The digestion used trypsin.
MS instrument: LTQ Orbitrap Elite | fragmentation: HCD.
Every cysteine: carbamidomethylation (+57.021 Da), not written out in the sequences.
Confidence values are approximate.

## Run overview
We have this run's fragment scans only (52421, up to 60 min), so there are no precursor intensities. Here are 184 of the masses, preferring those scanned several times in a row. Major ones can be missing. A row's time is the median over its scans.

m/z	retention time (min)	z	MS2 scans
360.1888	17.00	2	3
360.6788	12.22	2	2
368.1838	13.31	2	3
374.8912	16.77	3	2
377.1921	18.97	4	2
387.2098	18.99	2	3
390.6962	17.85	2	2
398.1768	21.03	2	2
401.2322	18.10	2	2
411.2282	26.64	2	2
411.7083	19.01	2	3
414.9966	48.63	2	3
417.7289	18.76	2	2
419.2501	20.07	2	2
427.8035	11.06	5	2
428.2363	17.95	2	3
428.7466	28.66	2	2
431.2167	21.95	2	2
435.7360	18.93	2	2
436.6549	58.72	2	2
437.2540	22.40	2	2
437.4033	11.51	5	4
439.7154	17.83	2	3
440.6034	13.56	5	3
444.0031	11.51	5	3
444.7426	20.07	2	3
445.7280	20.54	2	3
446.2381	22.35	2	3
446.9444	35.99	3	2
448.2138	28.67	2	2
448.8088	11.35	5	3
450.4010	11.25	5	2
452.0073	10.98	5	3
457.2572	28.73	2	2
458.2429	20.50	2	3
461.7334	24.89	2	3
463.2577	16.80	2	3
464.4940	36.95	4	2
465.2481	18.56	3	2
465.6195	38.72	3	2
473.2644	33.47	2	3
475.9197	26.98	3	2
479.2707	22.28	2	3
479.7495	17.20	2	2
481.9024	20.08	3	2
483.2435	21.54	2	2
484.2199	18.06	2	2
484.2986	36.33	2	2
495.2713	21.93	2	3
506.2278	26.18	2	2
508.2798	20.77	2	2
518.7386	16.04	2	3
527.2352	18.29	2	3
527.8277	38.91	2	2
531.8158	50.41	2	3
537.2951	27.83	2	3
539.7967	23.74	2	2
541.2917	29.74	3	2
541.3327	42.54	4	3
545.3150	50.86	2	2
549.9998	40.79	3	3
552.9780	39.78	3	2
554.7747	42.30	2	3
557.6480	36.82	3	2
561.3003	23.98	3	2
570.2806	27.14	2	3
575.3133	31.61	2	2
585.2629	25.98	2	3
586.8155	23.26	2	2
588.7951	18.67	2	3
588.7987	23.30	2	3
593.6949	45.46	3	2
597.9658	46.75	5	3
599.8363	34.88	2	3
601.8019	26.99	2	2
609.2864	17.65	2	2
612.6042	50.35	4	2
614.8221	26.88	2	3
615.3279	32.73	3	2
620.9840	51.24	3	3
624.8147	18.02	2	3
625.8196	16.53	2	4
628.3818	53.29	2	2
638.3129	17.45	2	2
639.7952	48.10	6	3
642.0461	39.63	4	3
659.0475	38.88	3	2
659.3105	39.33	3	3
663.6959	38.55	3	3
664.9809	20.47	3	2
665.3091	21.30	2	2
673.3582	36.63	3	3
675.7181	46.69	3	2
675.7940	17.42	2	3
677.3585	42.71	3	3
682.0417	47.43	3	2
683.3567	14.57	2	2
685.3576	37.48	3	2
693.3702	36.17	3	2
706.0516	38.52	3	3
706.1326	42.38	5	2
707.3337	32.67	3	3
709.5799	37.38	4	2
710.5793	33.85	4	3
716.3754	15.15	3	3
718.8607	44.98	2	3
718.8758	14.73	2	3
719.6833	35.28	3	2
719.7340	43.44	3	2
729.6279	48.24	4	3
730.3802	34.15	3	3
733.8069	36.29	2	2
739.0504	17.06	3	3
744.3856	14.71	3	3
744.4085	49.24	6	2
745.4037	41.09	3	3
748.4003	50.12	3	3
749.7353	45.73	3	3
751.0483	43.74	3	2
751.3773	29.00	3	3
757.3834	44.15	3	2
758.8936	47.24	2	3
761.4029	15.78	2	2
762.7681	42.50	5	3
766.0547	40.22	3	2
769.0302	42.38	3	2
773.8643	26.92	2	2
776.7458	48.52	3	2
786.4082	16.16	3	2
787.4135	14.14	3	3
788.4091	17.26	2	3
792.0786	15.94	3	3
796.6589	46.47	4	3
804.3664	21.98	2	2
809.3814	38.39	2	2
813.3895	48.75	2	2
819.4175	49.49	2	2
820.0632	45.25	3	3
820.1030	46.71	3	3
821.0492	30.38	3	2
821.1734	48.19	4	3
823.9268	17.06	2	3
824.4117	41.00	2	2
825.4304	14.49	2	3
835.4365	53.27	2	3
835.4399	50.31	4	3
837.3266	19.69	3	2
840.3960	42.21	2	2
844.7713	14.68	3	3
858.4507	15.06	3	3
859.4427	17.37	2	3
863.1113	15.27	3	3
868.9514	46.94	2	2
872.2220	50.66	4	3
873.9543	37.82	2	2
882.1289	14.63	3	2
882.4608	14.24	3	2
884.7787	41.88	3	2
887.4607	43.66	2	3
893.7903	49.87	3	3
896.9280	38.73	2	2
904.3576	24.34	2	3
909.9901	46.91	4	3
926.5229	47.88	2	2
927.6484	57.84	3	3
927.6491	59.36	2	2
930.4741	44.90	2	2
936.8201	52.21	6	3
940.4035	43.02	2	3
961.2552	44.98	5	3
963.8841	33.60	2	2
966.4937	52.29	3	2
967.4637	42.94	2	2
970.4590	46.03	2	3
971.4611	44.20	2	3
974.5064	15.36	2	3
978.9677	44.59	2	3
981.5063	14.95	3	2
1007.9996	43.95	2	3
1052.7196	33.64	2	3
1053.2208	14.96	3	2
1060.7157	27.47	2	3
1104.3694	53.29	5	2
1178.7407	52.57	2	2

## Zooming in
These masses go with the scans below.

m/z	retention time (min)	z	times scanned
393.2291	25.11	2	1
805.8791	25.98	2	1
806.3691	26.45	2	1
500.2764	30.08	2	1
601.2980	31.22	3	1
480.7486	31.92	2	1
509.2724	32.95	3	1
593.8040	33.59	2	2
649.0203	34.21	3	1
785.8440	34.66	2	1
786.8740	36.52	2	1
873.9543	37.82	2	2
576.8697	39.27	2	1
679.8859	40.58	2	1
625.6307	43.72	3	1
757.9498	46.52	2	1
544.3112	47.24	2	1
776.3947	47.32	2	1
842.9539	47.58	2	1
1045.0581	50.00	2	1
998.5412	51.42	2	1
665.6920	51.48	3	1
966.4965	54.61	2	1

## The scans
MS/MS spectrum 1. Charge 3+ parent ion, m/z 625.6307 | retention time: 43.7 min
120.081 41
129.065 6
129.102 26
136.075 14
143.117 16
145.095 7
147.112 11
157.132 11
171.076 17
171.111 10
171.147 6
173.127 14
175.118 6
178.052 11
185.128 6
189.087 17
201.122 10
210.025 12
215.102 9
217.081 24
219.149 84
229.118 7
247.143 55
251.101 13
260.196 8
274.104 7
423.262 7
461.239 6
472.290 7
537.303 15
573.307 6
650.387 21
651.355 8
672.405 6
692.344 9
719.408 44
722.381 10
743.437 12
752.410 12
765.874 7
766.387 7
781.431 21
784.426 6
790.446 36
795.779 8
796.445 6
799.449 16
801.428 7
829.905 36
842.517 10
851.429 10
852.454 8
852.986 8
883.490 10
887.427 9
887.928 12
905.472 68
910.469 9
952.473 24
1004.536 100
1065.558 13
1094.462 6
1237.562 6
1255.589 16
Best hit: TDGAFKDETEMLNYLK
Conf.: 0.99
Fragment assignments:
120.081 41 immonium F
129.065 6 unknown
129.102 26 y1-H2O
136.075 14 immonium Y
143.117 16 unknown
145.095 7 unknown
147.112 11 y1
157.132 11 unknown
171.076 17 unknown
171.111 10 unknown
171.147 6 unknown
173.127 14 unknown
175.118 6 unknown
178.052 11 unknown
185.128 6 unknown
189.087 17 a2
201.122 10 unknown
210.025 12 unknown
215.102 9 unknown
217.081 24 b2
219.149 84 unknown
229.118 7 unknown
247.143 55 unknown
251.101 13 unknown
260.196 8 y2
274.104 7 b3
423.262 7 y3
461.239 6 unknown
472.290 7 unknown
537.303 15 y4
573.307 6 unknown
650.387 21 y5
651.355 8 unknown
672.405 6 unknown
692.344 9 y11++
719.408 44 unknown
722.381 10 unknown
743.437 12 unknown
752.410 12 unknown
765.874 7 y12++
766.387 7 unknown
781.431 21 y6
784.426 6 unknown
790.446 36 unknown
795.779 8 unknown
796.445 6 unknown
799.449 16 unknown
801.428 7 unknown
829.905 36 y14++
842.517 10 unknown
851.429 10 unknown
852.454 8 unknown
852.986 8 unknown
883.490 10 unknown
887.427 9 y15++
887.928 12 y15++ isotope
905.472 68 unknown
910.469 9 y7
952.473 24 unknown
1004.536 100 unknown
1065.558 13 unknown
1094.462 6 b10
1237.562 6 y10-H2O
1255.589 16 y10
Probable second peptide in the scan: FVVDAPFNTLK [z=2] - 247.143 (b2), 461.239 (b4), 719.408 (y6), 790.446 (y7), 905.472 (y8), 1004.536 (y9)

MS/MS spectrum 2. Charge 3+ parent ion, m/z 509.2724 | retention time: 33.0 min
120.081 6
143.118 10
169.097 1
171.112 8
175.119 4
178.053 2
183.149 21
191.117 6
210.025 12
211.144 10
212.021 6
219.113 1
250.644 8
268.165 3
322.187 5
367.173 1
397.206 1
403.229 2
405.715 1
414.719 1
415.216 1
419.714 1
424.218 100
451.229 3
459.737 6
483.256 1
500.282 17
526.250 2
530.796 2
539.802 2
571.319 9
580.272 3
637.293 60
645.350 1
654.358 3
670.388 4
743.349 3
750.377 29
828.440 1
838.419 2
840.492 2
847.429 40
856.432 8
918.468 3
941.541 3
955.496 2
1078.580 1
Best hit: AFTQHTGLVAPLDR
Conf.: 0.99
Fragment assignments:
120.081 6 immonium F
143.118 10 unknown
169.097 1 unknown
171.112 8 unknown
175.119 4 y1
178.053 2 unknown
183.149 21 unknown
191.117 6 a2
210.025 12 unknown
211.144 10 unknown
212.021 6 unknown
219.113 1 b2
250.644 8 y4++
268.165 3 internal VAP
322.187 5 unknown
367.173 1 internal TQH
397.206 1 internal APLD
403.229 2 y3
405.715 1 unknown
414.719 1 unknown
415.216 1 unknown
419.714 1 b8-H2O++
424.218 100 unknown
451.229 3 unknown
459.737 6 unknown
483.256 1 y4-NH3
500.282 17 y4
526.250 2 unknown
530.796 2 y10-H2O++
539.802 2 y10++
571.319 9 y5
580.272 3 unknown
637.293 60 unknown
645.350 1 y12-H2O++
654.358 3 y12++
670.388 4 y6
743.349 3 b7
750.377 29 unknown
828.440 1 a8
838.419 2 b8-H2O
840.492 2 y8
847.429 40 unknown
856.432 8 b8
918.468 3 unknown
941.541 3 y9
955.496 2 b9
1078.580 1 unknown

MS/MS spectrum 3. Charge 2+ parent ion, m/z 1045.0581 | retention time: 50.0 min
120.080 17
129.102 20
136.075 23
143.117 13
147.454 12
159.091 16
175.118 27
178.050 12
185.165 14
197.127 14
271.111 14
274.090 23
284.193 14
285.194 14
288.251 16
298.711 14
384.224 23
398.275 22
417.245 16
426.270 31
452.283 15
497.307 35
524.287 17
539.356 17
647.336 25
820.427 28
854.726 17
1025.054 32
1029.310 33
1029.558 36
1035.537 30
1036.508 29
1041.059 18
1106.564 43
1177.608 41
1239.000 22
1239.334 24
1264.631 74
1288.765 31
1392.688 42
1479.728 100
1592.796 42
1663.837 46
Best hit: AAGLLALSQSAASTSITELER
Conf.: 0.99
Fragment assignments:
120.080 17 unknown
129.102 20 unknown
136.075 23 unknown
143.117 13 unknown
147.454 12 unknown
159.091 16 unknown
175.118 27 y1
178.050 12 unknown
185.165 14 unknown
197.127 14 unknown
271.111 14 unknown
274.090 23 unknown
284.193 14 unknown
285.194 14 unknown
288.251 16 unknown
298.711 14 unknown
384.224 23 unknown
398.275 22 a5
417.245 16 y3
426.270 31 b5
452.283 15 unknown
497.307 35 b6
524.287 17 unknown
539.356 17 unknown
647.336 25 y5
820.427 28 unknown
854.726 17 unknown
1025.054 32 unknown
1029.310 33 unknown
1029.558 36 unknown
1035.537 30 y9
1036.508 29 unknown
1041.059 18 unknown
1106.564 43 y10
1177.608 41 y11
1239.000 22 unknown
1239.334 24 unknown
1264.631 74 y12
1288.765 31 unknown
1392.688 42 y13
1479.728 100 y14
1592.796 42 y15
1663.837 46 y16

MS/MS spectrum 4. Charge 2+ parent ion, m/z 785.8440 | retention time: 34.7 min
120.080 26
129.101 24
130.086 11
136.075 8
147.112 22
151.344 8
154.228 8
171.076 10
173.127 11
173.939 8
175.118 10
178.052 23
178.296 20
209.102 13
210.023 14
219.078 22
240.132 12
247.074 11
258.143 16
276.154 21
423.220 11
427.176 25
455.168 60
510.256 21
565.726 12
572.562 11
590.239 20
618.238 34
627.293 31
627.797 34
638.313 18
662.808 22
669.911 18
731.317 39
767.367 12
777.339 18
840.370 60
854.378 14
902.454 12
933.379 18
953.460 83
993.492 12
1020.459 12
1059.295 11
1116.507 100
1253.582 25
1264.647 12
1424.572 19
Best hit: DMAHYISDQSFEK
Conf.: 0.99
Fragment assignments:
120.080 26 immonium F
129.101 24 y1-H2O
130.086 11 y1-NH3
136.075 8 immonium Y
147.112 22 y1
151.344 8 unknown
154.228 8 unknown
171.076 10 unknown
173.127 11 unknown
173.939 8 unknown
175.118 10 unknown
178.052 23 unknown
178.296 20 unknown
209.102 13 internal AH
210.023 14 unknown
219.078 22 a2
240.132 12 unknown
247.074 11 b2
258.143 16 y2-H2O
276.154 21 y2
423.220 11 y3
427.176 25 a4
455.168 60 b4
510.256 21 y4
565.726 12 b10-H2O++
572.562 11 unknown
590.239 20 a5
618.238 34 b5
627.293 31 y10++
627.797 34 y10++ isotope
638.313 18 y5
662.808 22 y11++
669.911 18 unknown
731.317 39 b6
767.367 12 unknown
777.339 18 precursor-NH3++
840.370 60 y7
854.378 14 unknown
902.454 12 unknown
933.379 18 b8
953.460 83 y8
993.492 12 unknown
1020.459 12 unknown
1059.295 11 unknown
1116.507 100 y9
1253.582 25 y10
1264.647 12 unknown
1424.572 19 b12

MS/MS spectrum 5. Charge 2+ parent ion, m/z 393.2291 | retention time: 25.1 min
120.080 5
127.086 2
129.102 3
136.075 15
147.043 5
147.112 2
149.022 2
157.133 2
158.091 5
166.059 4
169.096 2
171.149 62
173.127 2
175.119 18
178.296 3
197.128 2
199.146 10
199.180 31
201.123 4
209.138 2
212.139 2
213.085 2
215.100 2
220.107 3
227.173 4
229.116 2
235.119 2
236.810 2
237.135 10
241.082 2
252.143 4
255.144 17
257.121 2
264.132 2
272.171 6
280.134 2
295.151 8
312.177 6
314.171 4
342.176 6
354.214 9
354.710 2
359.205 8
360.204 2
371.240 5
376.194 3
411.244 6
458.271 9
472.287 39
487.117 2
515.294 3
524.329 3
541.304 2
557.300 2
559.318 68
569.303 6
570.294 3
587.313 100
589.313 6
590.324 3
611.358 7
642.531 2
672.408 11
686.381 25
Best hit: VVDLSPR
Conf.: 0.99
Fragment assignments:
120.080 5 unknown
127.086 2 unknown
129.102 3 unknown
136.075 15 unknown
147.043 5 unknown
147.112 2 unknown
149.022 2 unknown
157.133 2 unknown
158.091 5 y1-NH3
166.059 4 unknown
169.096 2 unknown
171.149 62 a2
173.127 2 internal LS-CO
175.119 18 y1
178.296 3 unknown
197.128 2 unknown
199.146 10 b2
199.180 31 unknown
201.123 4 internal LS
209.138 2 unknown
212.139 2 unknown
213.085 2 unknown
215.100 2 unknown
220.107 3 unknown
227.173 4 unknown
229.116 2 internal DL
235.119 2 unknown
236.810 2 unknown
237.135 10 unknown
241.082 2 unknown
252.143 4 unknown
255.144 17 y2-NH3
257.121 2 unknown
264.132 2 unknown
272.171 6 y2
280.134 2 unknown
295.151 8 unknown
312.177 6 unknown
314.171 4 b3
342.176 6 y3-NH3
354.214 9 unknown
354.710 2 unknown
359.205 8 y3
360.204 2 unknown
371.240 5 unknown
376.194 3 unknown
411.244 6 unknown
458.271 9 unknown
472.287 39 y4
487.117 2 unknown
515.294 3 unknown
524.329 3 unknown
541.304 2 unknown
557.300 2 unknown
559.318 68 unknown
569.303 6 y5-H2O
570.294 3 unknown
587.313 100 y5
589.313 6 unknown
590.324 3 unknown
611.358 7 unknown
642.531 2 unknown
672.408 11 unknown
686.381 25 y6

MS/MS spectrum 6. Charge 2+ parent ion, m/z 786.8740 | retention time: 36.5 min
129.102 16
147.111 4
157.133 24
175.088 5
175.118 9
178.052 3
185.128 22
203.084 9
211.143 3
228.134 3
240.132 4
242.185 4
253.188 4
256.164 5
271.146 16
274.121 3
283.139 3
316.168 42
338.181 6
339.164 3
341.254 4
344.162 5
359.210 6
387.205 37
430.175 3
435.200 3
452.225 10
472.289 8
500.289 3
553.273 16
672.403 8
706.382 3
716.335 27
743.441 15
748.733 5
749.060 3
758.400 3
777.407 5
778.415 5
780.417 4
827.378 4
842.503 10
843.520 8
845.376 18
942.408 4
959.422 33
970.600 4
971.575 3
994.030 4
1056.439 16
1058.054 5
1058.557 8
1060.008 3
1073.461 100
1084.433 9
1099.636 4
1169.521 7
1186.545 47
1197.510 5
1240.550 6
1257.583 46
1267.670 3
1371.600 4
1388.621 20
Best hit: ALMAINNEYTNYR
Conf.: 0.99
Fragment assignments:
129.102 16 unknown
147.111 4 unknown
157.133 24 a2
175.088 5 internal MA-CO
175.118 9 y1
178.052 3 unknown
185.128 22 b2
203.084 9 internal MA
211.143 3 unknown
228.134 3 internal IN
240.132 4 unknown
242.185 4 unknown
253.188 4 unknown
256.164 5 unknown
271.146 16 unknown
274.121 3 unknown
283.139 3 unknown
316.168 42 b3
338.181 6 y2
339.164 3 unknown
341.254 4 unknown
344.162 5 unknown
359.210 6 a4
387.205 37 b4
430.175 3 unknown
435.200 3 y3-NH3
452.225 10 y3
472.289 8 unknown
500.289 3 b5
553.273 16 y4
672.403 8 unknown
706.382 3 unknown
716.335 27 y5
743.441 15 unknown
748.733 5 unknown
749.060 3 unknown
758.400 3 unknown
777.407 5 unknown
778.415 5 unknown
780.417 4 unknown
827.378 4 unknown
842.503 10 unknown
843.520 8 unknown
845.376 18 y6
942.408 4 unknown
959.422 33 y7
970.600 4 unknown
971.575 3 unknown
994.030 4 unknown
1056.439 16 y8-NH3
1058.054 5 unknown
1058.557 8 unknown
1060.008 3 unknown
1073.461 100 y8
1084.433 9 unknown
1099.636 4 unknown
1169.521 7 y9-NH3
1186.545 47 y9
1197.510 5 unknown
1240.550 6 y10-NH3
1257.583 46 y10
1267.670 3 unknown
1371.600 4 y11-NH3
1388.621 20 y11

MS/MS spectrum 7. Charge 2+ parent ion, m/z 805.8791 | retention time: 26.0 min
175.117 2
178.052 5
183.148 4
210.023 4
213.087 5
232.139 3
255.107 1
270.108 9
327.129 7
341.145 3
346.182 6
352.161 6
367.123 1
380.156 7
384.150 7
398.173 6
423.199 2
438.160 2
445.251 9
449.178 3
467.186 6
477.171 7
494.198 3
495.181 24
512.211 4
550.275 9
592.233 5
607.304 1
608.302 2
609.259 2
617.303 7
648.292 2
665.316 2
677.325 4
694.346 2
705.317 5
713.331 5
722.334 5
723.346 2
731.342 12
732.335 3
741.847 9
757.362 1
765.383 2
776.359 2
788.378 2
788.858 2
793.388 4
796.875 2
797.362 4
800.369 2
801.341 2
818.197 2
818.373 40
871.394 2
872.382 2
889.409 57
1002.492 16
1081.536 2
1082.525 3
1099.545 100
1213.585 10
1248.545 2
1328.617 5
Best hit: GAGPDNPIASNGDVNGR
Conf.: 0.99
Fragment assignments:
175.117 2 y1
178.052 5 unknown
183.148 4 unknown
210.023 4 unknown
213.087 5 internal PD
232.139 3 y2
255.107 1 unknown
270.108 9 internal GPD
327.129 7 internal PDN
341.145 3 internal AGPD
346.182 6 y3
352.161 6 unknown
367.123 1 unknown
380.156 7 b5-H2O
384.150 7 internal GPDN
398.173 6 unknown
423.199 2 unknown
438.160 2 unknown
445.251 9 y4
449.178 3 unknown
467.186 6 unknown
477.171 7 unknown
494.198 3 b6-H2O
495.181 24 b6-NH3
512.211 4 b6
550.275 9 y11++
592.233 5 b7-NH3
607.304 1 y12++
608.302 2 internal PDNPIA
609.259 2 b7
617.303 7 y6
648.292 2 unknown
665.316 2 unknown
677.325 4 unknown
694.346 2 unknown
705.317 5 b8-NH3
713.331 5 y14++
722.334 5 unknown
723.346 2 unknown
731.342 12 y7
732.335 3 unknown
741.847 9 y15++
757.362 1 unknown
765.383 2 a9
776.359 2 b9-NH3
788.378 2 unknown
788.858 2 unknown
793.388 4 b9
796.875 2 precursor-H2O++
797.362 4 precursor-NH3++
800.369 2 y8-H2O
801.341 2 y8-NH3
818.197 2 unknown
818.373 40 y8
871.394 2 y9-H2O
872.382 2 y9-NH3
889.409 57 y9
1002.492 16 y10
1081.536 2 y11-H2O
1082.525 3 y11-NH3
1099.545 100 y11
1213.585 10 y12
1248.545 2 b14-NH3
1328.617 5 y13

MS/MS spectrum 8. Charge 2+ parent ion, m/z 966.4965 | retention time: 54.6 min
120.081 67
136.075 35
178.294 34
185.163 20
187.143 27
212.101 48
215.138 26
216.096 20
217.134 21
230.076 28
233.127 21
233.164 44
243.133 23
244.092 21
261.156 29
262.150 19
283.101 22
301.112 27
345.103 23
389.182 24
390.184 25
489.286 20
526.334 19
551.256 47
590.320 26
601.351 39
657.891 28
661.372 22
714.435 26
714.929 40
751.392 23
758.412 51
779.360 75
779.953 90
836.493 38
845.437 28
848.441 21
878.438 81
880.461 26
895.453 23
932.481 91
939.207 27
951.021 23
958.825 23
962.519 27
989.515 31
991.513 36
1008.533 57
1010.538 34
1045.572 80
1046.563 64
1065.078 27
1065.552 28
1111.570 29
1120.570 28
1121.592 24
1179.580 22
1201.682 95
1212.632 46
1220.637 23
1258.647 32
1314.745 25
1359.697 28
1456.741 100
Best hit: FLSQPFFVAEVFTGASGK
Conf.: 0.70
Fragment assignments:
120.081 67 immonium F
136.075 35 unknown
178.294 34 unknown
185.163 20 unknown
187.143 27 unknown
212.101 48 unknown
215.138 26 unknown
216.096 20 unknown
217.134 21 unknown
230.076 28 unknown
233.127 21 unknown
233.164 44 a2
243.133 23 unknown
244.092 21 unknown
261.156 29 b2
262.150 19 unknown
283.101 22 unknown
301.112 27 unknown
345.103 23 unknown
389.182 24 unknown
390.184 25 unknown
489.286 20 unknown
526.334 19 unknown
551.256 47 unknown
590.320 26 unknown
601.351 39 unknown
657.891 28 unknown
661.372 22 unknown
714.435 26 unknown
714.929 40 unknown
751.392 23 unknown
758.412 51 unknown
779.360 75 unknown
779.953 90 unknown
836.493 38 unknown
845.437 28 unknown
848.441 21 unknown
878.438 81 y9-NH3
880.461 26 unknown
895.453 23 y9
932.481 91 unknown
939.207 27 unknown
951.021 23 unknown
958.825 23 unknown
962.519 27 unknown
989.515 31 unknown
991.513 36 unknown
1008.533 57 unknown
1010.538 34 unknown
1045.572 80 unknown
1046.563 64 unknown
1065.078 27 unknown
1065.552 28 y11
1111.570 29 unknown
1120.570 28 unknown
1121.592 24 unknown
1179.580 22 unknown
1201.682 95 unknown
1212.632 46 y12
1220.637 23 unknown
1258.647 32 unknown
1314.745 25 unknown
1359.697 28 y13
1456.741 100 y14

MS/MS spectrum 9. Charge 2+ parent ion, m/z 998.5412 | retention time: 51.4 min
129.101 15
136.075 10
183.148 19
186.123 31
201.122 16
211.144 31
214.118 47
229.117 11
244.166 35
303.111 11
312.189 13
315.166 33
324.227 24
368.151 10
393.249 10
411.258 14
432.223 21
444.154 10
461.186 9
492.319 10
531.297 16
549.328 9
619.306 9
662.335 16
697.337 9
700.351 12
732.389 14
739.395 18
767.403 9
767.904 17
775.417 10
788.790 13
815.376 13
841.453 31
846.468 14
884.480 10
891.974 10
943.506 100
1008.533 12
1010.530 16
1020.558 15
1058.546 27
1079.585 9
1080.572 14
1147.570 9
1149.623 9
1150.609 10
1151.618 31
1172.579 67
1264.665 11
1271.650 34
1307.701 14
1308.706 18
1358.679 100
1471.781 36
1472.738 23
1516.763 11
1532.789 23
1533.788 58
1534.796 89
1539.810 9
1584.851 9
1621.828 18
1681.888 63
Best hit: DILNYIDKTEGAISTITK at M+1
Conf.: 0.40
Fragment assignments:
129.101 15 y1-H2O
136.075 10 immonium Y
183.148 19 unknown
186.123 31 unknown
201.122 16 a2
211.144 31 unknown
214.118 47 unknown
229.117 11 b2
244.166 35 unknown
303.111 11 unknown
312.189 13 unknown
315.166 33 unknown
324.227 24 unknown
368.151 10 unknown
393.249 10 unknown
411.258 14 unknown
432.223 21 unknown
444.154 10 unknown
461.186 9 unknown
492.319 10 unknown
531.297 16 unknown
549.328 9 y5
619.306 9 b5
662.335 16 unknown
697.337 9 unknown
700.351 12 unknown
732.389 14 b6
739.395 18 unknown
767.403 9 b14++
767.904 17 b14++ isotope
775.417 10 unknown
788.790 13 unknown
815.376 13 unknown
841.453 31 unknown
846.468 14 unknown
884.480 10 unknown
891.974 10 unknown
943.506 100 unknown
1008.533 12 unknown
1010.530 16 unknown
1020.558 15 y10
1058.546 27 b9-H2O
1079.585 9 unknown
1080.572 14 unknown
1147.570 9 unknown
1149.623 9 unknown
1150.609 10 unknown
1151.618 31 unknown
1172.579 67 unknown
1264.665 11 unknown
1271.650 34 unknown
1307.701 14 unknown
1308.706 18 unknown
1358.679 100 unknown
1471.781 36 unknown
1472.738 23 unknown
1516.763 11 b14-NH3
1532.789 23 unknown
1533.788 58 b14
1534.796 89 b14 isotope
1539.810 9 y14
1584.851 9 unknown
1621.828 18 unknown
1681.888 63 unknown

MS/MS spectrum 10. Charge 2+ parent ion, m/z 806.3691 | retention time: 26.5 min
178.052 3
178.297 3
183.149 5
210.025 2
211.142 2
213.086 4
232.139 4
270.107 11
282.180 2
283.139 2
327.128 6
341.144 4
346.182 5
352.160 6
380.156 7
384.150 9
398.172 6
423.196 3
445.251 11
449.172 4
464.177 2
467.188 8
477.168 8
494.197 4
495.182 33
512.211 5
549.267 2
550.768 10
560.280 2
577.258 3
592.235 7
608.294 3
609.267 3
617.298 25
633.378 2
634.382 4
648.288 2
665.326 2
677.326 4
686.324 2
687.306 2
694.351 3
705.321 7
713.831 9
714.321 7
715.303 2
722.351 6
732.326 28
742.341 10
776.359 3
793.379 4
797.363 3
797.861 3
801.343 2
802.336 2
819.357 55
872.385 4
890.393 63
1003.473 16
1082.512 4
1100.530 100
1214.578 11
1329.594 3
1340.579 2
Against scan 7, the neutral mass is about 0.98 Da heavier. Shared peaks include scan 7's b6, b7, b9, y2, y3, y4 and y6. Moved by the same mass: that scan's y7 to 732.326, y8 to 819.357, y9 to 890.393, y10 to 1003.473, y11 to 1100.530.
Best hit: GAGPDNPIASN[+0.9840]GDVNGR
Conf.: 0.99
Fragment assignments:
178.052 3 unknown
178.297 3 unknown
183.149 5 internal PI-CO
210.025 2 unknown
211.142 2 internal PI
213.086 4 internal PD
232.139 4 y2
270.107 11 internal GPD
282.180 2 internal PIA
283.139 2 b4
327.128 6 internal PDN
341.144 4 internal AGPD
346.182 5 y3
352.160 6 unknown
380.156 7 b5-H2O
384.150 9 internal GPDN
398.172 6 unknown
423.196 3 unknown
445.251 11 y4
449.172 4 unknown
464.177 2 unknown
467.188 8 unknown
477.168 8 unknown
494.197 4 b6-H2O
495.182 33 b6-NH3
512.211 5 b6
549.267 2 unknown
550.768 10 y11++
560.280 2 y5
577.258 3 unknown
592.235 7 b7-NH3
608.294 3 unknown
609.267 3 b7
617.298 25 y6
633.378 2 unknown
634.382 4 unknown
648.288 2 unknown
665.326 2 unknown
677.326 4 unknown
686.324 2 unknown
687.306 2 unknown
694.351 3 a8
705.321 7 b8-NH3
713.831 9 y14++
714.321 7 y7-H2O
715.303 2 y7-NH3
722.351 6 b8
732.326 28 y7
742.341 10 y15++
776.359 3 b9-NH3
793.379 4 b9
797.363 3 precursor-H2O++
797.861 3 precursor-NH3++
801.343 2 y8-H2O
802.336 2 y8-NH3
819.357 55 y8
872.385 4 y9-H2O
890.393 63 y9
1003.473 16 y10
1082.512 4 y11-H2O
1100.530 100 y11
1214.578 11 y12
1329.594 3 y13
1340.579 2 unknown

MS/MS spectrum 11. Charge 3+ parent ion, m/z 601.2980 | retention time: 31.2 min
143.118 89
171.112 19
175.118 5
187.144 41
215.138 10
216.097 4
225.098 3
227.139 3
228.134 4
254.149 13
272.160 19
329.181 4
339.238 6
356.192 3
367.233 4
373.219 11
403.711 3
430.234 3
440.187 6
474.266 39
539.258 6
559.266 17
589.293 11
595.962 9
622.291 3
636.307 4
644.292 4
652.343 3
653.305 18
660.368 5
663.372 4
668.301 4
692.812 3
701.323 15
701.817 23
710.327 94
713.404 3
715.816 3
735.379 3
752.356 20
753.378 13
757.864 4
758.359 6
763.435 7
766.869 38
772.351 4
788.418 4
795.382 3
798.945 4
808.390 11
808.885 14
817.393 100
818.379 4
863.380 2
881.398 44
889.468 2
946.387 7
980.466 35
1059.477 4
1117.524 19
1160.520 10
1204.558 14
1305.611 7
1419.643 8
Best hit: EQRPELCTGAGTVLDR
Conf.: 0.65
Fragment assignments:
143.118 89 unknown
171.112 19 unknown
175.118 5 y1
187.144 41 unknown
215.138 10 unknown
216.097 4 unknown
225.098 3 unknown
227.139 3 unknown
228.134 4 unknown
254.149 13 unknown
272.160 19 unknown
329.181 4 unknown
339.238 6 unknown
356.192 3 unknown
367.233 4 unknown
373.219 11 unknown
403.711 3 unknown
430.234 3 unknown
440.187 6 unknown
474.266 39 unknown
539.258 6 unknown
559.266 17 unknown
589.293 11 unknown
595.962 9 unknown
622.291 3 b5-H2O
636.307 4 unknown
644.292 4 unknown
652.343 3 unknown
653.305 18 unknown
660.368 5 y6
663.372 4 unknown
668.301 4 unknown
692.812 3 unknown
701.323 15 unknown
701.817 23 unknown
710.327 94 unknown
713.404 3 y7-H2O
715.816 3 unknown
735.379 3 b6-H2O
752.356 20 unknown
753.378 13 b6
757.864 4 unknown
758.359 6 unknown
763.435 7 unknown
766.869 38 unknown
772.351 4 unknown
788.418 4 y8
795.382 3 unknown
798.945 4 unknown
808.390 11 unknown
808.885 14 unknown
817.393 100 unknown
818.379 4 unknown
863.380 2 unknown
881.398 44 unknown
889.468 2 y9
946.387 7 unknown
980.466 35 unknown
1059.477 4 unknown
1117.524 19 unknown
1160.520 10 unknown
1204.558 14 unknown
1305.611 7 unknown
1419.643 8 unknown

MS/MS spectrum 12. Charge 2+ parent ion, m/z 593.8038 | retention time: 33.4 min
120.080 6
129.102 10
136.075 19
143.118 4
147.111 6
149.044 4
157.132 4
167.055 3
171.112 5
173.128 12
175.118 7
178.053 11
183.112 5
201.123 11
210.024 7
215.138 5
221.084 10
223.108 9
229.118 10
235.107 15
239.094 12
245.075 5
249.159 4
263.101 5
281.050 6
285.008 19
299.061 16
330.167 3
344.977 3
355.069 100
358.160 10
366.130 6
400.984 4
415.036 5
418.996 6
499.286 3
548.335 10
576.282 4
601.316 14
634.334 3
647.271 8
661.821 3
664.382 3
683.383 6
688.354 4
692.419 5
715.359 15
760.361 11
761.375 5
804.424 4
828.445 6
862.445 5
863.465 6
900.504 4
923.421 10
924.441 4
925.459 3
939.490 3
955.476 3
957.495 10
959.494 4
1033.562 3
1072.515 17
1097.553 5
Best hit: IDEINPDELK at M+1
Conf.: 0.99
Fragment assignments:
120.080 6 unknown
129.102 10 y1-H2O
136.075 19 unknown
143.118 4 unknown
147.111 6 y1
149.044 4 unknown
157.132 4 unknown
167.055 3 unknown
171.112 5 unknown
173.128 12 unknown
175.118 7 unknown
178.053 11 unknown
183.112 5 unknown
201.123 11 a2
210.024 7 unknown
215.138 5 unknown
221.084 10 unknown
223.108 9 unknown
229.118 10 b2
235.107 15 unknown
239.094 12 unknown
245.075 5 unknown
249.159 4 unknown
263.101 5 unknown
281.050 6 unknown
285.008 19 unknown
299.061 16 unknown
330.167 3 a3
344.977 3 unknown
355.069 100 unknown
358.160 10 b3
366.130 6 unknown
400.984 4 unknown
415.036 5 unknown
418.996 6 unknown
499.286 3 unknown
548.335 10 unknown
576.282 4 unknown
601.316 14 y5
634.334 3 unknown
647.271 8 unknown
661.821 3 unknown
664.382 3 unknown
683.383 6 unknown
688.354 4 unknown
692.419 5 unknown
715.359 15 y6
760.361 11 unknown
761.375 5 unknown
804.424 4 unknown
828.445 6 y7
862.445 5 unknown
863.465 6 unknown
900.504 4 unknown
923.421 10 unknown
924.441 4 unknown
925.459 3 unknown
939.490 3 unknown
955.476 3 unknown
957.495 10 y8
959.494 4 unknown
1033.562 3 unknown
1072.515 17 y9
1097.553 5 unknown

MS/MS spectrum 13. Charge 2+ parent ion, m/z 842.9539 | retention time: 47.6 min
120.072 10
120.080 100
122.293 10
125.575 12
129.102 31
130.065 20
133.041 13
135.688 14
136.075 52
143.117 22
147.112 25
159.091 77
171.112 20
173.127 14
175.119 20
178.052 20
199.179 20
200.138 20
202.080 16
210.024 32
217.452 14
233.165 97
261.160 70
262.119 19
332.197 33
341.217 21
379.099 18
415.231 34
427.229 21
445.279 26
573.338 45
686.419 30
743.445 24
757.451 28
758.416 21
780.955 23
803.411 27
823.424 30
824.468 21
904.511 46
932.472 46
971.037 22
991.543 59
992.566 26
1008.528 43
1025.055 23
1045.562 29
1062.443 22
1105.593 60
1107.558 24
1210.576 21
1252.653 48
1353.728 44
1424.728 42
Best hit: FLATFNSFAIQGQIK
Conf.: 0.99
Fragment assignments:
120.072 10 unknown
120.080 100 immonium F
122.293 10 unknown
125.575 12 unknown
129.102 31 y1-H2O
130.065 20 unknown
133.041 13 unknown
135.688 14 unknown
136.075 52 unknown
143.117 22 unknown
147.112 25 y1
159.091 77 unknown
171.112 20 unknown
173.127 14 unknown
175.119 20 unknown
178.052 20 unknown
199.179 20 unknown
200.138 20 unknown
202.080 16 internal NS
210.024 32 unknown
217.452 14 unknown
233.165 97 a2
261.160 70 b2
262.119 19 internal FN
332.197 33 b3
341.217 21 unknown
379.099 18 unknown
415.231 34 b4-H2O
427.229 21 internal IQGQ
445.279 26 y4
573.338 45 y5
686.419 30 y6
743.445 24 unknown
757.451 28 y7
758.416 21 unknown
780.955 23 unknown
803.411 27 unknown
823.424 30 unknown
824.468 21 unknown
904.511 46 y8
932.472 46 unknown
971.037 22 unknown
991.543 59 y9
992.566 26 unknown
1008.528 43 unknown
1025.055 23 unknown
1045.562 29 unknown
1062.443 22 unknown
1105.593 60 y10
1107.558 24 unknown
1210.576 21 unknown
1252.653 48 y11
1353.728 44 y12
1424.728 42 y13

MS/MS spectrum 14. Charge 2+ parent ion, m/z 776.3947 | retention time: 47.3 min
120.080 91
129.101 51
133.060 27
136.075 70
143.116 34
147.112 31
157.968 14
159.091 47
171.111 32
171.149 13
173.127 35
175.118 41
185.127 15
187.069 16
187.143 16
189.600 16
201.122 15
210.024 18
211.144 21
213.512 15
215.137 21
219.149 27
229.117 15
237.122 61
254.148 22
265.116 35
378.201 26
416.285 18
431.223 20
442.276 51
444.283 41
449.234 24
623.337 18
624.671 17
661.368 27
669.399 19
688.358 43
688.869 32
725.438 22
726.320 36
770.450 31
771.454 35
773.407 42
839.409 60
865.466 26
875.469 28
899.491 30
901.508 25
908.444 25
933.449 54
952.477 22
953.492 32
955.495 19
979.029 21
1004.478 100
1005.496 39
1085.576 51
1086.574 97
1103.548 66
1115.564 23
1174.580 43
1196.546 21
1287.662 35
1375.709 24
Best hit: TYLAVACAVDALER
Conf.: 0.99
Fragment assignments:
120.080 91 unknown
129.101 51 unknown
133.060 27 unknown
136.075 70 immonium Y
143.116 34 unknown
147.112 31 unknown
157.968 14 unknown
159.091 47 unknown
171.111 32 unknown
171.149 13 unknown
173.127 35 unknown
175.118 41 y1
185.127 15 unknown
187.069 16 unknown
187.143 16 unknown
189.600 16 unknown
201.122 15 unknown
210.024 18 unknown
211.144 21 unknown
213.512 15 unknown
215.137 21 unknown
219.149 27 unknown
229.117 15 unknown
237.122 61 a2
254.148 22 unknown
265.116 35 b2
378.201 26 b3
416.285 18 unknown
431.223 20 b4-H2O
442.276 51 unknown
444.283 41 unknown
449.234 24 b4
623.337 18 unknown
624.671 17 unknown
661.368 27 unknown
669.399 19 unknown
688.358 43 unknown
688.869 32 unknown
725.438 22 unknown
726.320 36 unknown
770.450 31 unknown
771.454 35 unknown
773.407 42 y7
839.409 60 unknown
865.466 26 unknown
875.469 28 unknown
899.491 30 unknown
901.508 25 unknown
908.444 25 unknown
933.449 54 y8
952.477 22 unknown
953.492 32 unknown
955.495 19 unknown
979.029 21 unknown
1004.478 100 y9
1005.496 39 unknown
1085.576 51 unknown
1086.574 97 unknown
1103.548 66 y10
1115.564 23 unknown
1174.580 43 y11
1196.546 21 unknown
1287.662 35 y12
1375.709 24 unknown

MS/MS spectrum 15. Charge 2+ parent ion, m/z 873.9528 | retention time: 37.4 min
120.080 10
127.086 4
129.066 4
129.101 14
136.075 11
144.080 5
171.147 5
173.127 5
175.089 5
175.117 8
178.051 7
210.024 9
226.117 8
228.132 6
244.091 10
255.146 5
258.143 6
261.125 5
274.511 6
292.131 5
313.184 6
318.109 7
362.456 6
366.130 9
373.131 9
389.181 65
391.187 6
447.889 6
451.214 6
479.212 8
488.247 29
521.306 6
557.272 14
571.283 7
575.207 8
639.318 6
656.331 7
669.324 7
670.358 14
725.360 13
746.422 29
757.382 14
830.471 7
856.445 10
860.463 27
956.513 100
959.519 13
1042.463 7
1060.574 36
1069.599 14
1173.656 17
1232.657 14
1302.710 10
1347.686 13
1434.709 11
Best hit: IAQSDYIPTQQDVLR
Conf.: 0.90
Fragment assignments:
120.080 10 unknown
127.086 4 unknown
129.066 4 unknown
129.101 14 unknown
136.075 11 immonium Y
144.080 5 unknown
171.147 5 unknown
173.127 5 unknown
175.089 5 unknown
175.117 8 y1
178.051 7 unknown
210.024 9 unknown
226.117 8 unknown
228.132 6 unknown
244.091 10 unknown
255.146 5 unknown
258.143 6 unknown
261.125 5 unknown
274.511 6 unknown
292.131 5 unknown
313.184 6 b3
318.109 7 unknown
362.456 6 unknown
366.130 9 internal SDY
373.131 9 unknown
389.181 65 unknown
391.187 6 unknown
447.889 6 unknown
451.214 6 unknown
479.212 8 internal SDYI
488.247 29 unknown
521.306 6 unknown
557.272 14 unknown
571.283 7 unknown
575.207 8 unknown
639.318 6 unknown
656.331 7 unknown
669.324 7 unknown
670.358 14 unknown
725.360 13 unknown
746.422 29 unknown
757.382 14 unknown
830.471 7 unknown
856.445 10 unknown
860.463 27 unknown
956.513 100 y8
959.519 13 unknown
1042.463 7 unknown
1060.574 36 unknown
1069.599 14 y9
1173.656 17 unknown
1232.657 14 y10
1302.710 10 unknown
1347.686 13 y11
1434.709 11 y12

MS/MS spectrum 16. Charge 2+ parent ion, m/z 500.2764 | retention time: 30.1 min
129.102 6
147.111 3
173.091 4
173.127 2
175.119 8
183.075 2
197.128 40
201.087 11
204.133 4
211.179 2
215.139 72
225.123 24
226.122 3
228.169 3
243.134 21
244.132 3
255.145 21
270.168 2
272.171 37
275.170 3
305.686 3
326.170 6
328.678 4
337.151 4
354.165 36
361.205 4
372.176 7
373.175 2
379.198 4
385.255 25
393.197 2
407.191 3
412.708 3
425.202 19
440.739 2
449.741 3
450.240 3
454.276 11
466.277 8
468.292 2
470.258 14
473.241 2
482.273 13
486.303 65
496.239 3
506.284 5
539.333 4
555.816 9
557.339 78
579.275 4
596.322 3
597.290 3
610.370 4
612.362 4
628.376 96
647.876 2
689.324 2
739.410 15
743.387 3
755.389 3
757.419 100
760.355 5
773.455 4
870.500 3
Best hit: ELEAATLPR
Conf.: 0.65
Close rivals: ELEAATIPR [0.30]
Fragment assignments (top candidate):
129.102 6 unknown
147.111 3 unknown
173.091 4 internal AT
173.127 2 unknown
175.119 8 y1
183.075 2 internal EA-H2O
197.128 40 unknown
201.087 11 internal EA
204.133 4 unknown
211.179 2 unknown
215.139 72 a2
225.123 24 b2-H2O
226.122 3 unknown
228.169 3 unknown
243.134 21 b2
244.132 3 unknown
255.145 21 y2-NH3
270.168 2 y5-H2O++
272.171 37 y2
275.170 3 unknown
305.686 3 y6-H2O++
326.170 6 unknown
328.678 4 unknown
337.151 4 unknown
354.165 36 b3-H2O
361.205 4 unknown
372.176 7 b3
373.175 2 unknown
379.198 4 unknown
385.255 25 y3
393.197 2 unknown
407.191 3 unknown
412.708 3 unknown
425.202 19 b4-H2O
440.739 2 unknown
449.741 3 unknown
450.240 3 unknown
454.276 11 unknown
466.277 8 unknown
468.292 2 y4-H2O
470.258 14 unknown
473.241 2 unknown
482.273 13 unknown
486.303 65 y4
496.239 3 b5-H2O
506.284 5 unknown
539.333 4 y5-H2O
555.816 9 unknown
557.339 78 y5
579.275 4 unknown
596.322 3 unknown
597.290 3 b6-H2O
610.370 4 y6-H2O
612.362 4 unknown
628.376 96 y6
647.876 2 unknown
689.324 2 unknown
739.410 15 y7-H2O
743.387 3 unknown
755.389 3 unknown
757.419 100 y7
760.355 5 unknown
773.455 4 unknown
870.500 3 y8

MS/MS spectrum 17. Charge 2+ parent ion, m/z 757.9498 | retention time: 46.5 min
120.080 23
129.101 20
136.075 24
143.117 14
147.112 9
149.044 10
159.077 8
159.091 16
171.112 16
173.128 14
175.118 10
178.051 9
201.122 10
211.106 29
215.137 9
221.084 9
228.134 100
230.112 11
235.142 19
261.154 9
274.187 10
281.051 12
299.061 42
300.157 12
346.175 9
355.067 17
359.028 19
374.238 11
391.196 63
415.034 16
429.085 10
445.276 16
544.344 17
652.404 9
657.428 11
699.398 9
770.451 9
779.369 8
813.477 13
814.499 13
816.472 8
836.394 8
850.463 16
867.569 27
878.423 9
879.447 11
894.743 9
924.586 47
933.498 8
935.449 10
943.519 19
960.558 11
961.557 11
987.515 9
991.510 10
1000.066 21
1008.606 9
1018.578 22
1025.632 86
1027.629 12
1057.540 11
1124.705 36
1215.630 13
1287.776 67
Best hit: VQYVTGPLIVALNK
Conf.: 0.99
Fragment assignments:
120.080 23 unknown
129.101 20 y1-H2O
136.075 24 immonium Y
143.117 14 internal VA-CO
147.112 9 y1
149.044 10 unknown
159.077 8 internal TG
159.091 16 unknown
171.112 16 internal VA
173.128 14 internal VT-CO
175.118 10 unknown
178.051 9 unknown
201.122 10 internal VT
211.106 29 b2-NH3
215.137 9 unknown
221.084 9 unknown
228.134 100 b2
230.112 11 unknown
235.142 19 unknown
261.154 9 y2
274.187 10 unknown
281.051 12 unknown
299.061 42 unknown
300.157 12 unknown
346.175 9 unknown
355.067 17 unknown
359.028 19 unknown
374.238 11 y3
391.196 63 b3
415.034 16 unknown
429.085 10 unknown
445.276 16 y4
544.344 17 y5
652.404 9 unknown
657.428 11 y6
699.398 9 unknown
770.451 9 unknown
779.369 8 unknown
813.477 13 unknown
814.499 13 unknown
816.472 8 unknown
836.394 8 unknown
850.463 16 unknown
867.569 27 y8
878.423 9 unknown
879.447 11 unknown
894.743 9 unknown
924.586 47 y9
933.498 8 unknown
935.449 10 unknown
943.519 19 unknown
960.558 11 unknown
961.557 11 unknown
987.515 9 unknown
991.510 10 unknown
1000.066 21 unknown
1008.606 9 y10-NH3
1018.578 22 unknown
1025.632 86 y10
1027.629 12 unknown
1057.540 11 unknown
1124.705 36 y11
1215.630 13 unknown
1287.776 67 y12

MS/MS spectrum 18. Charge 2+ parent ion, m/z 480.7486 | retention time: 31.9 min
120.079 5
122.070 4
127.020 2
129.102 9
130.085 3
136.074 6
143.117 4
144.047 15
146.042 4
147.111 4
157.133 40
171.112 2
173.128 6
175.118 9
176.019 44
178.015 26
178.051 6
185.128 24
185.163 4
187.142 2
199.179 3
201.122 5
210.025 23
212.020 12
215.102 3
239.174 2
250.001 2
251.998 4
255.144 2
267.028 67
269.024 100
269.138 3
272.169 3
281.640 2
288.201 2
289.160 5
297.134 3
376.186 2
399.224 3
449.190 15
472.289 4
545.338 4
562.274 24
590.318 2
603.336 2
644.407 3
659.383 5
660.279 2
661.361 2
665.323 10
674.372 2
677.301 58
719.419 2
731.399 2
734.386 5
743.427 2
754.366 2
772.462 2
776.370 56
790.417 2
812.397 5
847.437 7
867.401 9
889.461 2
Best hit: ALVDLCGGR
Conf.: 0.99
Fragment assignments:
120.079 5 unknown
122.070 4 unknown
127.020 2 unknown
129.102 9 unknown
130.085 3 unknown
136.074 6 unknown
143.117 4 unknown
144.047 15 unknown
146.042 4 unknown
147.111 4 unknown
157.133 40 a2
171.112 2 unknown
173.128 6 unknown
175.118 9 y1
176.019 44 unknown
178.015 26 unknown
178.051 6 unknown
185.128 24 b2
185.163 4 unknown
187.142 2 unknown
199.179 3 unknown
201.122 5 unknown
210.025 23 unknown
212.020 12 unknown
215.102 3 unknown
239.174 2 unknown
250.001 2 unknown
251.998 4 unknown
255.144 2 unknown
267.028 67 unknown
269.024 100 unknown
269.138 3 unknown
272.169 3 unknown
281.640 2 y5++
288.201 2 unknown
289.160 5 y3
297.134 3 unknown
376.186 2 unknown
399.224 3 b4
449.190 15 y4
472.289 4 unknown
545.338 4 unknown
562.274 24 y5
590.318 2 unknown
603.336 2 unknown
644.407 3 unknown
659.383 5 unknown
660.279 2 y6-NH3
661.361 2 unknown
665.323 10 unknown
674.372 2 unknown
677.301 58 y6
719.419 2 unknown
731.399 2 unknown
734.386 5 unknown
743.427 2 unknown
754.366 2 unknown
772.462 2 unknown
776.370 56 y7
790.417 2 unknown
812.397 5 unknown
847.437 7 unknown
867.401 9 unknown
889.461 2 unknown

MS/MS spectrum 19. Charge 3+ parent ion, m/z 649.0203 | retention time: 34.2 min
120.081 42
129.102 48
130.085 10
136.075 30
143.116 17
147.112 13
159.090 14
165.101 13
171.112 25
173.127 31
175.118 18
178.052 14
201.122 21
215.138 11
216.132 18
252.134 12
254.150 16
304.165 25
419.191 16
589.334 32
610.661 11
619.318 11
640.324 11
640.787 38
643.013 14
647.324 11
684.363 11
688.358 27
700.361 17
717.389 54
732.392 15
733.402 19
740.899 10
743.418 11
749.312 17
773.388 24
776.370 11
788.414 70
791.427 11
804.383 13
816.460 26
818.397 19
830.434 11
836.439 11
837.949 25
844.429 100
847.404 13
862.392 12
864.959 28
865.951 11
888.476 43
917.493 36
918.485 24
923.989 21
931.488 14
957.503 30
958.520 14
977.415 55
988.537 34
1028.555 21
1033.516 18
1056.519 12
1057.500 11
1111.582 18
Best hit: SKFTIVIVTHNMQQAAR at M+1
Conf.: 0.75
Fragment assignments:
120.081 42 immonium F
129.102 48 unknown
130.085 10 unknown
136.075 30 unknown
143.116 17 unknown
147.112 13 unknown
159.090 14 unknown
165.101 13 unknown
171.112 25 unknown
173.127 31 unknown
175.118 18 y1
178.052 14 unknown
201.122 21 unknown
215.138 11 unknown
216.132 18 b2
252.134 12 unknown
254.150 16 unknown
304.165 25 unknown
419.191 16 unknown
589.334 32 unknown
610.661 11 unknown
619.318 11 unknown
640.324 11 unknown
640.787 38 unknown
643.013 14 precursor-NH3+++
647.324 11 unknown
684.363 11 y12++
688.358 27 unknown
700.361 17 unknown
717.389 54 unknown
732.392 15 y13-NH3++
733.402 19 unknown
740.899 10 y13++
743.418 11 unknown
749.312 17 unknown
773.388 24 unknown
776.370 11 unknown
788.414 70 unknown
791.427 11 y14++
804.383 13 unknown
816.460 26 unknown
818.397 19 y7
830.434 11 unknown
836.439 11 unknown
837.949 25 unknown
844.429 100 unknown
847.404 13 unknown
862.392 12 unknown
864.959 28 y15++
865.951 11 unknown
888.476 43 unknown
917.493 36 unknown
918.485 24 unknown
923.989 21 unknown
931.488 14 unknown
957.503 30 unknown
958.520 14 unknown
977.415 55 unknown
988.537 34 unknown
1028.555 21 unknown
1033.516 18 unknown
1056.519 12 unknown
1057.500 11 unknown
1111.582 18 unknown

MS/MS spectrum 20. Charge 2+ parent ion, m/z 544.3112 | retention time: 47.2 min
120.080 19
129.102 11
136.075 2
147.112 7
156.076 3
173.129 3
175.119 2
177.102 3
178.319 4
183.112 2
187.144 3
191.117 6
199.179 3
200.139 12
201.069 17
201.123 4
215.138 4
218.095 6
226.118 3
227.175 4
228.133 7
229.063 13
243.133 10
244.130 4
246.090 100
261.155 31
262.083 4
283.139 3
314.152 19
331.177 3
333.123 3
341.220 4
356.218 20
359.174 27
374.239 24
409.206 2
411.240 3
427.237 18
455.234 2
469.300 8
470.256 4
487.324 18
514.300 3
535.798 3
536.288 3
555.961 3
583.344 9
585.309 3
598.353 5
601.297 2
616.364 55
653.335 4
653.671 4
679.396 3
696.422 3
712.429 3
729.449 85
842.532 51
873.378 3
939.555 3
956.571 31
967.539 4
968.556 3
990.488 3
Best hit: MNILEIINK
Conf.: 0.99
Fragment assignments:
120.080 19 unknown
129.102 11 y1-H2O
136.075 2 unknown
147.112 7 y1
156.076 3 unknown
173.129 3 unknown
175.119 2 unknown
177.102 3 unknown
178.319 4 unknown
183.112 2 unknown
187.144 3 unknown
191.117 6 unknown
199.179 3 internal IL-CO
200.139 12 internal NI-CO
201.069 17 unknown
201.123 4 unknown
215.138 4 internal LE-CO
218.095 6 a2
226.118 3 unknown
227.175 4 internal IL
228.133 7 internal NI
229.063 13 b2-NH3
243.133 10 internal LE
244.130 4 y2-NH3
246.090 100 b2
261.155 31 y2
262.083 4 unknown
283.139 3 unknown
314.152 19 unknown
331.177 3 a3
333.123 3 unknown
341.220 4 internal NIL
356.218 20 internal ILE
359.174 27 b3
374.239 24 y3
409.206 2 unknown
411.240 3 unknown
427.237 18 unknown
455.234 2 b4-NH3
469.300 8 internal ILEI
470.256 4 unknown
487.324 18 y4
514.300 3 unknown
535.798 3 precursor-NH3++
536.288 3 unknown
555.961 3 unknown
583.344 9 unknown
585.309 3 unknown
598.353 5 y5-H2O
601.297 2 b5
616.364 55 y5
653.335 4 unknown
653.671 4 unknown
679.396 3 unknown
696.422 3 unknown
712.429 3 unknown
729.449 85 y6
842.532 51 y7
873.378 3 unknown
939.555 3 y8-NH3
956.571 31 y8
967.539 4 unknown
968.556 3 unknown
990.488 3 unknown

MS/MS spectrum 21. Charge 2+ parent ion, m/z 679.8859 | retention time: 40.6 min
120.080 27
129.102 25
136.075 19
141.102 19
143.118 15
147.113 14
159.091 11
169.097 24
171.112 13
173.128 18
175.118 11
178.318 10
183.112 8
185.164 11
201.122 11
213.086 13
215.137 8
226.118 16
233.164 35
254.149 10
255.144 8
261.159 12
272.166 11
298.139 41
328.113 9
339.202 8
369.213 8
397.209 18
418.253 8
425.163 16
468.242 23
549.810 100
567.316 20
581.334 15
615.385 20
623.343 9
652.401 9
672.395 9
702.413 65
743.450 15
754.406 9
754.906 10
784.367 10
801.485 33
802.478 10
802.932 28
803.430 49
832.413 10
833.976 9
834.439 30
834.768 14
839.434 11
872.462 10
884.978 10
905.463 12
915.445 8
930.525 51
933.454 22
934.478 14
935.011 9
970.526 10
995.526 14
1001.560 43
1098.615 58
Best hit: LFPAEVSGGVAAIK
Conf.: 0.99
Fragment assignments:
120.080 27 immonium F
129.102 25 y1-H2O
136.075 19 unknown
141.102 19 unknown
143.118 15 unknown
147.113 14 y1
159.091 11 unknown
169.097 24 unknown
171.112 13 unknown
173.128 18 unknown
175.118 11 unknown
178.318 10 unknown
183.112 8 unknown
185.164 11 unknown
201.122 11 unknown
213.086 13 unknown
215.137 8 unknown
226.118 16 unknown
233.164 35 a2
254.149 10 unknown
255.144 8 unknown
261.159 12 b2
272.166 11 unknown
298.139 41 internal PAE
328.113 9 unknown
339.202 8 unknown
369.213 8 unknown
397.209 18 internal PAEV
418.253 8 unknown
425.163 16 unknown
468.242 23 unknown
549.810 100 y12++
567.316 20 unknown
581.334 15 unknown
615.385 20 y7
623.343 9 y13++
652.401 9 unknown
672.395 9 unknown
702.413 65 y8
743.450 15 unknown
754.406 9 unknown
754.906 10 unknown
784.367 10 unknown
801.485 33 y9
802.478 10 unknown
802.932 28 unknown
803.430 49 unknown
832.413 10 unknown
833.976 9 unknown
834.439 30 unknown
834.768 14 unknown
839.434 11 unknown
872.462 10 unknown
884.978 10 unknown
905.463 12 unknown
915.445 8 unknown
930.525 51 y10
933.454 22 unknown
934.478 14 unknown
935.011 9 unknown
970.526 10 unknown
995.526 14 unknown
1001.560 43 y11
1098.615 58 y12

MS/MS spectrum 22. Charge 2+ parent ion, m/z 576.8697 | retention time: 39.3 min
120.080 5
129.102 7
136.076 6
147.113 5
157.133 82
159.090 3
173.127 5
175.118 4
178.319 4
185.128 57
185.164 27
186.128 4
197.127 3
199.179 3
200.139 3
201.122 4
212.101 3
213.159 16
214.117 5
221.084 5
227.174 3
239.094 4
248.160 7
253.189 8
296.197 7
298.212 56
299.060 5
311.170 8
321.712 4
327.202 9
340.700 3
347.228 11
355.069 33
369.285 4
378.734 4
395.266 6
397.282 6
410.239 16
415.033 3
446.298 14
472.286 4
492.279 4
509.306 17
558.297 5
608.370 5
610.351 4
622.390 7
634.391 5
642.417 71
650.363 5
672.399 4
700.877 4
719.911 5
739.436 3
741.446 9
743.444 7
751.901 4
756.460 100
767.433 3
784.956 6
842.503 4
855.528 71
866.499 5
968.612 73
Best hit: AILVNPVVVTK
Conf.: 0.99
Fragment assignments:
120.080 5 unknown
129.102 7 y1-H2O
136.076 6 unknown
147.113 5 y1
157.133 82 a2
159.090 3 unknown
173.127 5 internal VT-CO
175.118 4 unknown
178.319 4 unknown
185.128 57 b2
185.164 27 internal LV-CO
186.128 4 unknown
197.127 3 internal PV
199.179 3 internal IL-CO
200.139 3 unknown
201.122 4 internal VT
212.101 3 internal NP
213.159 16 internal LV
214.117 5 internal VN
221.084 5 unknown
227.174 3 internal IL
239.094 4 unknown
248.160 7 y2
253.189 8 unknown
296.197 7 internal PVV
298.212 56 b3
299.060 5 unknown
311.170 8 internal VNP
321.712 4 y6++
327.202 9 internal LVN
340.700 3 unknown
347.228 11 y3
355.069 33 unknown
369.285 4 a4
378.734 4 y7++
395.266 6 internal PVVV
397.282 6 b4
410.239 16 internal VNPV
415.033 3 unknown
446.298 14 y4
472.286 4 unknown
492.279 4 unknown
509.306 17 unknown
558.297 5 unknown
608.370 5 b6
610.351 4 unknown
622.390 7 unknown
634.391 5 unknown
642.417 71 y6
650.363 5 unknown
672.399 4 unknown
700.877 4 unknown
719.911 5 unknown
739.436 3 y7-NH3
741.446 9 unknown
743.444 7 unknown
751.901 4 unknown
756.460 100 y7
767.433 3 unknown
784.956 6 unknown
842.503 4 unknown
855.528 71 y8
866.499 5 unknown
968.612 73 y9

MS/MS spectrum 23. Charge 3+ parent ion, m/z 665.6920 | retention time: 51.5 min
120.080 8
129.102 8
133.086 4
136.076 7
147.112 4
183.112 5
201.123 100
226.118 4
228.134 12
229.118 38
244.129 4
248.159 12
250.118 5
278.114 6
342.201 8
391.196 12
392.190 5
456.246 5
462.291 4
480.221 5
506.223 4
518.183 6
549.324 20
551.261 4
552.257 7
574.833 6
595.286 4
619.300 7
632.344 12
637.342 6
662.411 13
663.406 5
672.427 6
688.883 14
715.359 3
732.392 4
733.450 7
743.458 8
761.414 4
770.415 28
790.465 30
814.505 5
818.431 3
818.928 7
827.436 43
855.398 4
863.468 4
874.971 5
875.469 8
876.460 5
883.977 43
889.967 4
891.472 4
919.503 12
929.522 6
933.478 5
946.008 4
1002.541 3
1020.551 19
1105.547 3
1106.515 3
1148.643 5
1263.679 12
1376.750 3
Best hit: DILNYIDKTEGAISTITK
Conf.: 0.99
Fragment assignments:
120.080 8 unknown
129.102 8 y1-H2O
133.086 4 unknown
136.076 7 immonium Y
147.112 4 y1
183.112 5 unknown
201.123 100 a2
226.118 4 unknown
228.134 12 internal LN
229.118 38 b2
244.129 4 internal DK
248.159 12 y2
250.118 5 internal NY-CO
278.114 6 internal NY
342.201 8 b3
391.196 12 internal LNY
392.190 5 unknown
456.246 5 b4
462.291 4 y4
480.221 5 unknown
506.223 4 internal NYID
518.183 6 unknown
549.324 20 y5
551.261 4 unknown
552.257 7 unknown
574.833 6 y11++
595.286 4 unknown
619.300 7 b5
632.344 12 y12++
637.342 6 unknown
662.411 13 y6
663.406 5 unknown
672.427 6 unknown
688.883 14 y13++
715.359 3 b6-NH3
732.392 4 b6
733.450 7 y7
743.458 8 unknown
761.414 4 y14-H2O++
770.415 28 y14++
790.465 30 y8
814.505 5 unknown
818.431 3 y15-H2O++
818.928 7 y15-NH3++
827.436 43 y15++
855.398 4 unknown
863.468 4 unknown
874.971 5 y16-H2O++
875.469 8 y16-NH3++
876.460 5 unknown
883.977 43 y16++
889.967 4 unknown
891.472 4 unknown
919.503 12 y9
929.522 6 unknown
933.478 5 unknown
946.008 4 unknown
1002.541 3 y10-H2O
1020.551 19 y10
1105.547 3 unknown
1106.515 3 unknown
1148.643 5 y11
1263.679 12 y12
1376.750 3 y13

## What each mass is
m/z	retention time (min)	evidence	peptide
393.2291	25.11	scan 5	VVDLSPR
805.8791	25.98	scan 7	GAGPDNPIASNGDVNGR
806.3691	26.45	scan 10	GAGPDNPIASN[+0.9840]GDVNGR
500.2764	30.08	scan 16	ELEAATLPR (I or L uncertain)
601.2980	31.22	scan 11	EQRPELCTGAGTVLDR (uncertain)
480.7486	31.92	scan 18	ALVDLCGGR
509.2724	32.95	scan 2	AFTQHTGLVAPLDR
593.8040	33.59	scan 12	IDEINPDELK at M+1
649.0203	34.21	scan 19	SKFTIVIVTHNMQQAAR at M+1 (uncertain)
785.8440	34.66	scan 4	DMAHYISDQSFEK
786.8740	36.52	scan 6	ALMAINNEYTNYR
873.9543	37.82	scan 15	IAQSDYIPTQQDVLR
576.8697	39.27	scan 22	AILVNPVVVTK
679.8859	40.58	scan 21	LFPAEVSGGVAAIK
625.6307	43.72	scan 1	TDGAFKDETEMLNYLK
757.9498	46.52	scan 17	VQYVTGPLIVALNK
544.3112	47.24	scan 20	MNILEIINK
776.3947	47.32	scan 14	TYLAVACAVDALER
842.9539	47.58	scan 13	FLATFNSFAIQGQIK
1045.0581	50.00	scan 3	AAGLLALSQSAASTSITELER
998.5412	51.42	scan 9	DILNYIDKTEGAISTITK at M+1 (only a guess)
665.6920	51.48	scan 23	DILNYIDKTEGAISTITK
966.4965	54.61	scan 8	FLSQPFFVAEVFTGASGK (uncertain)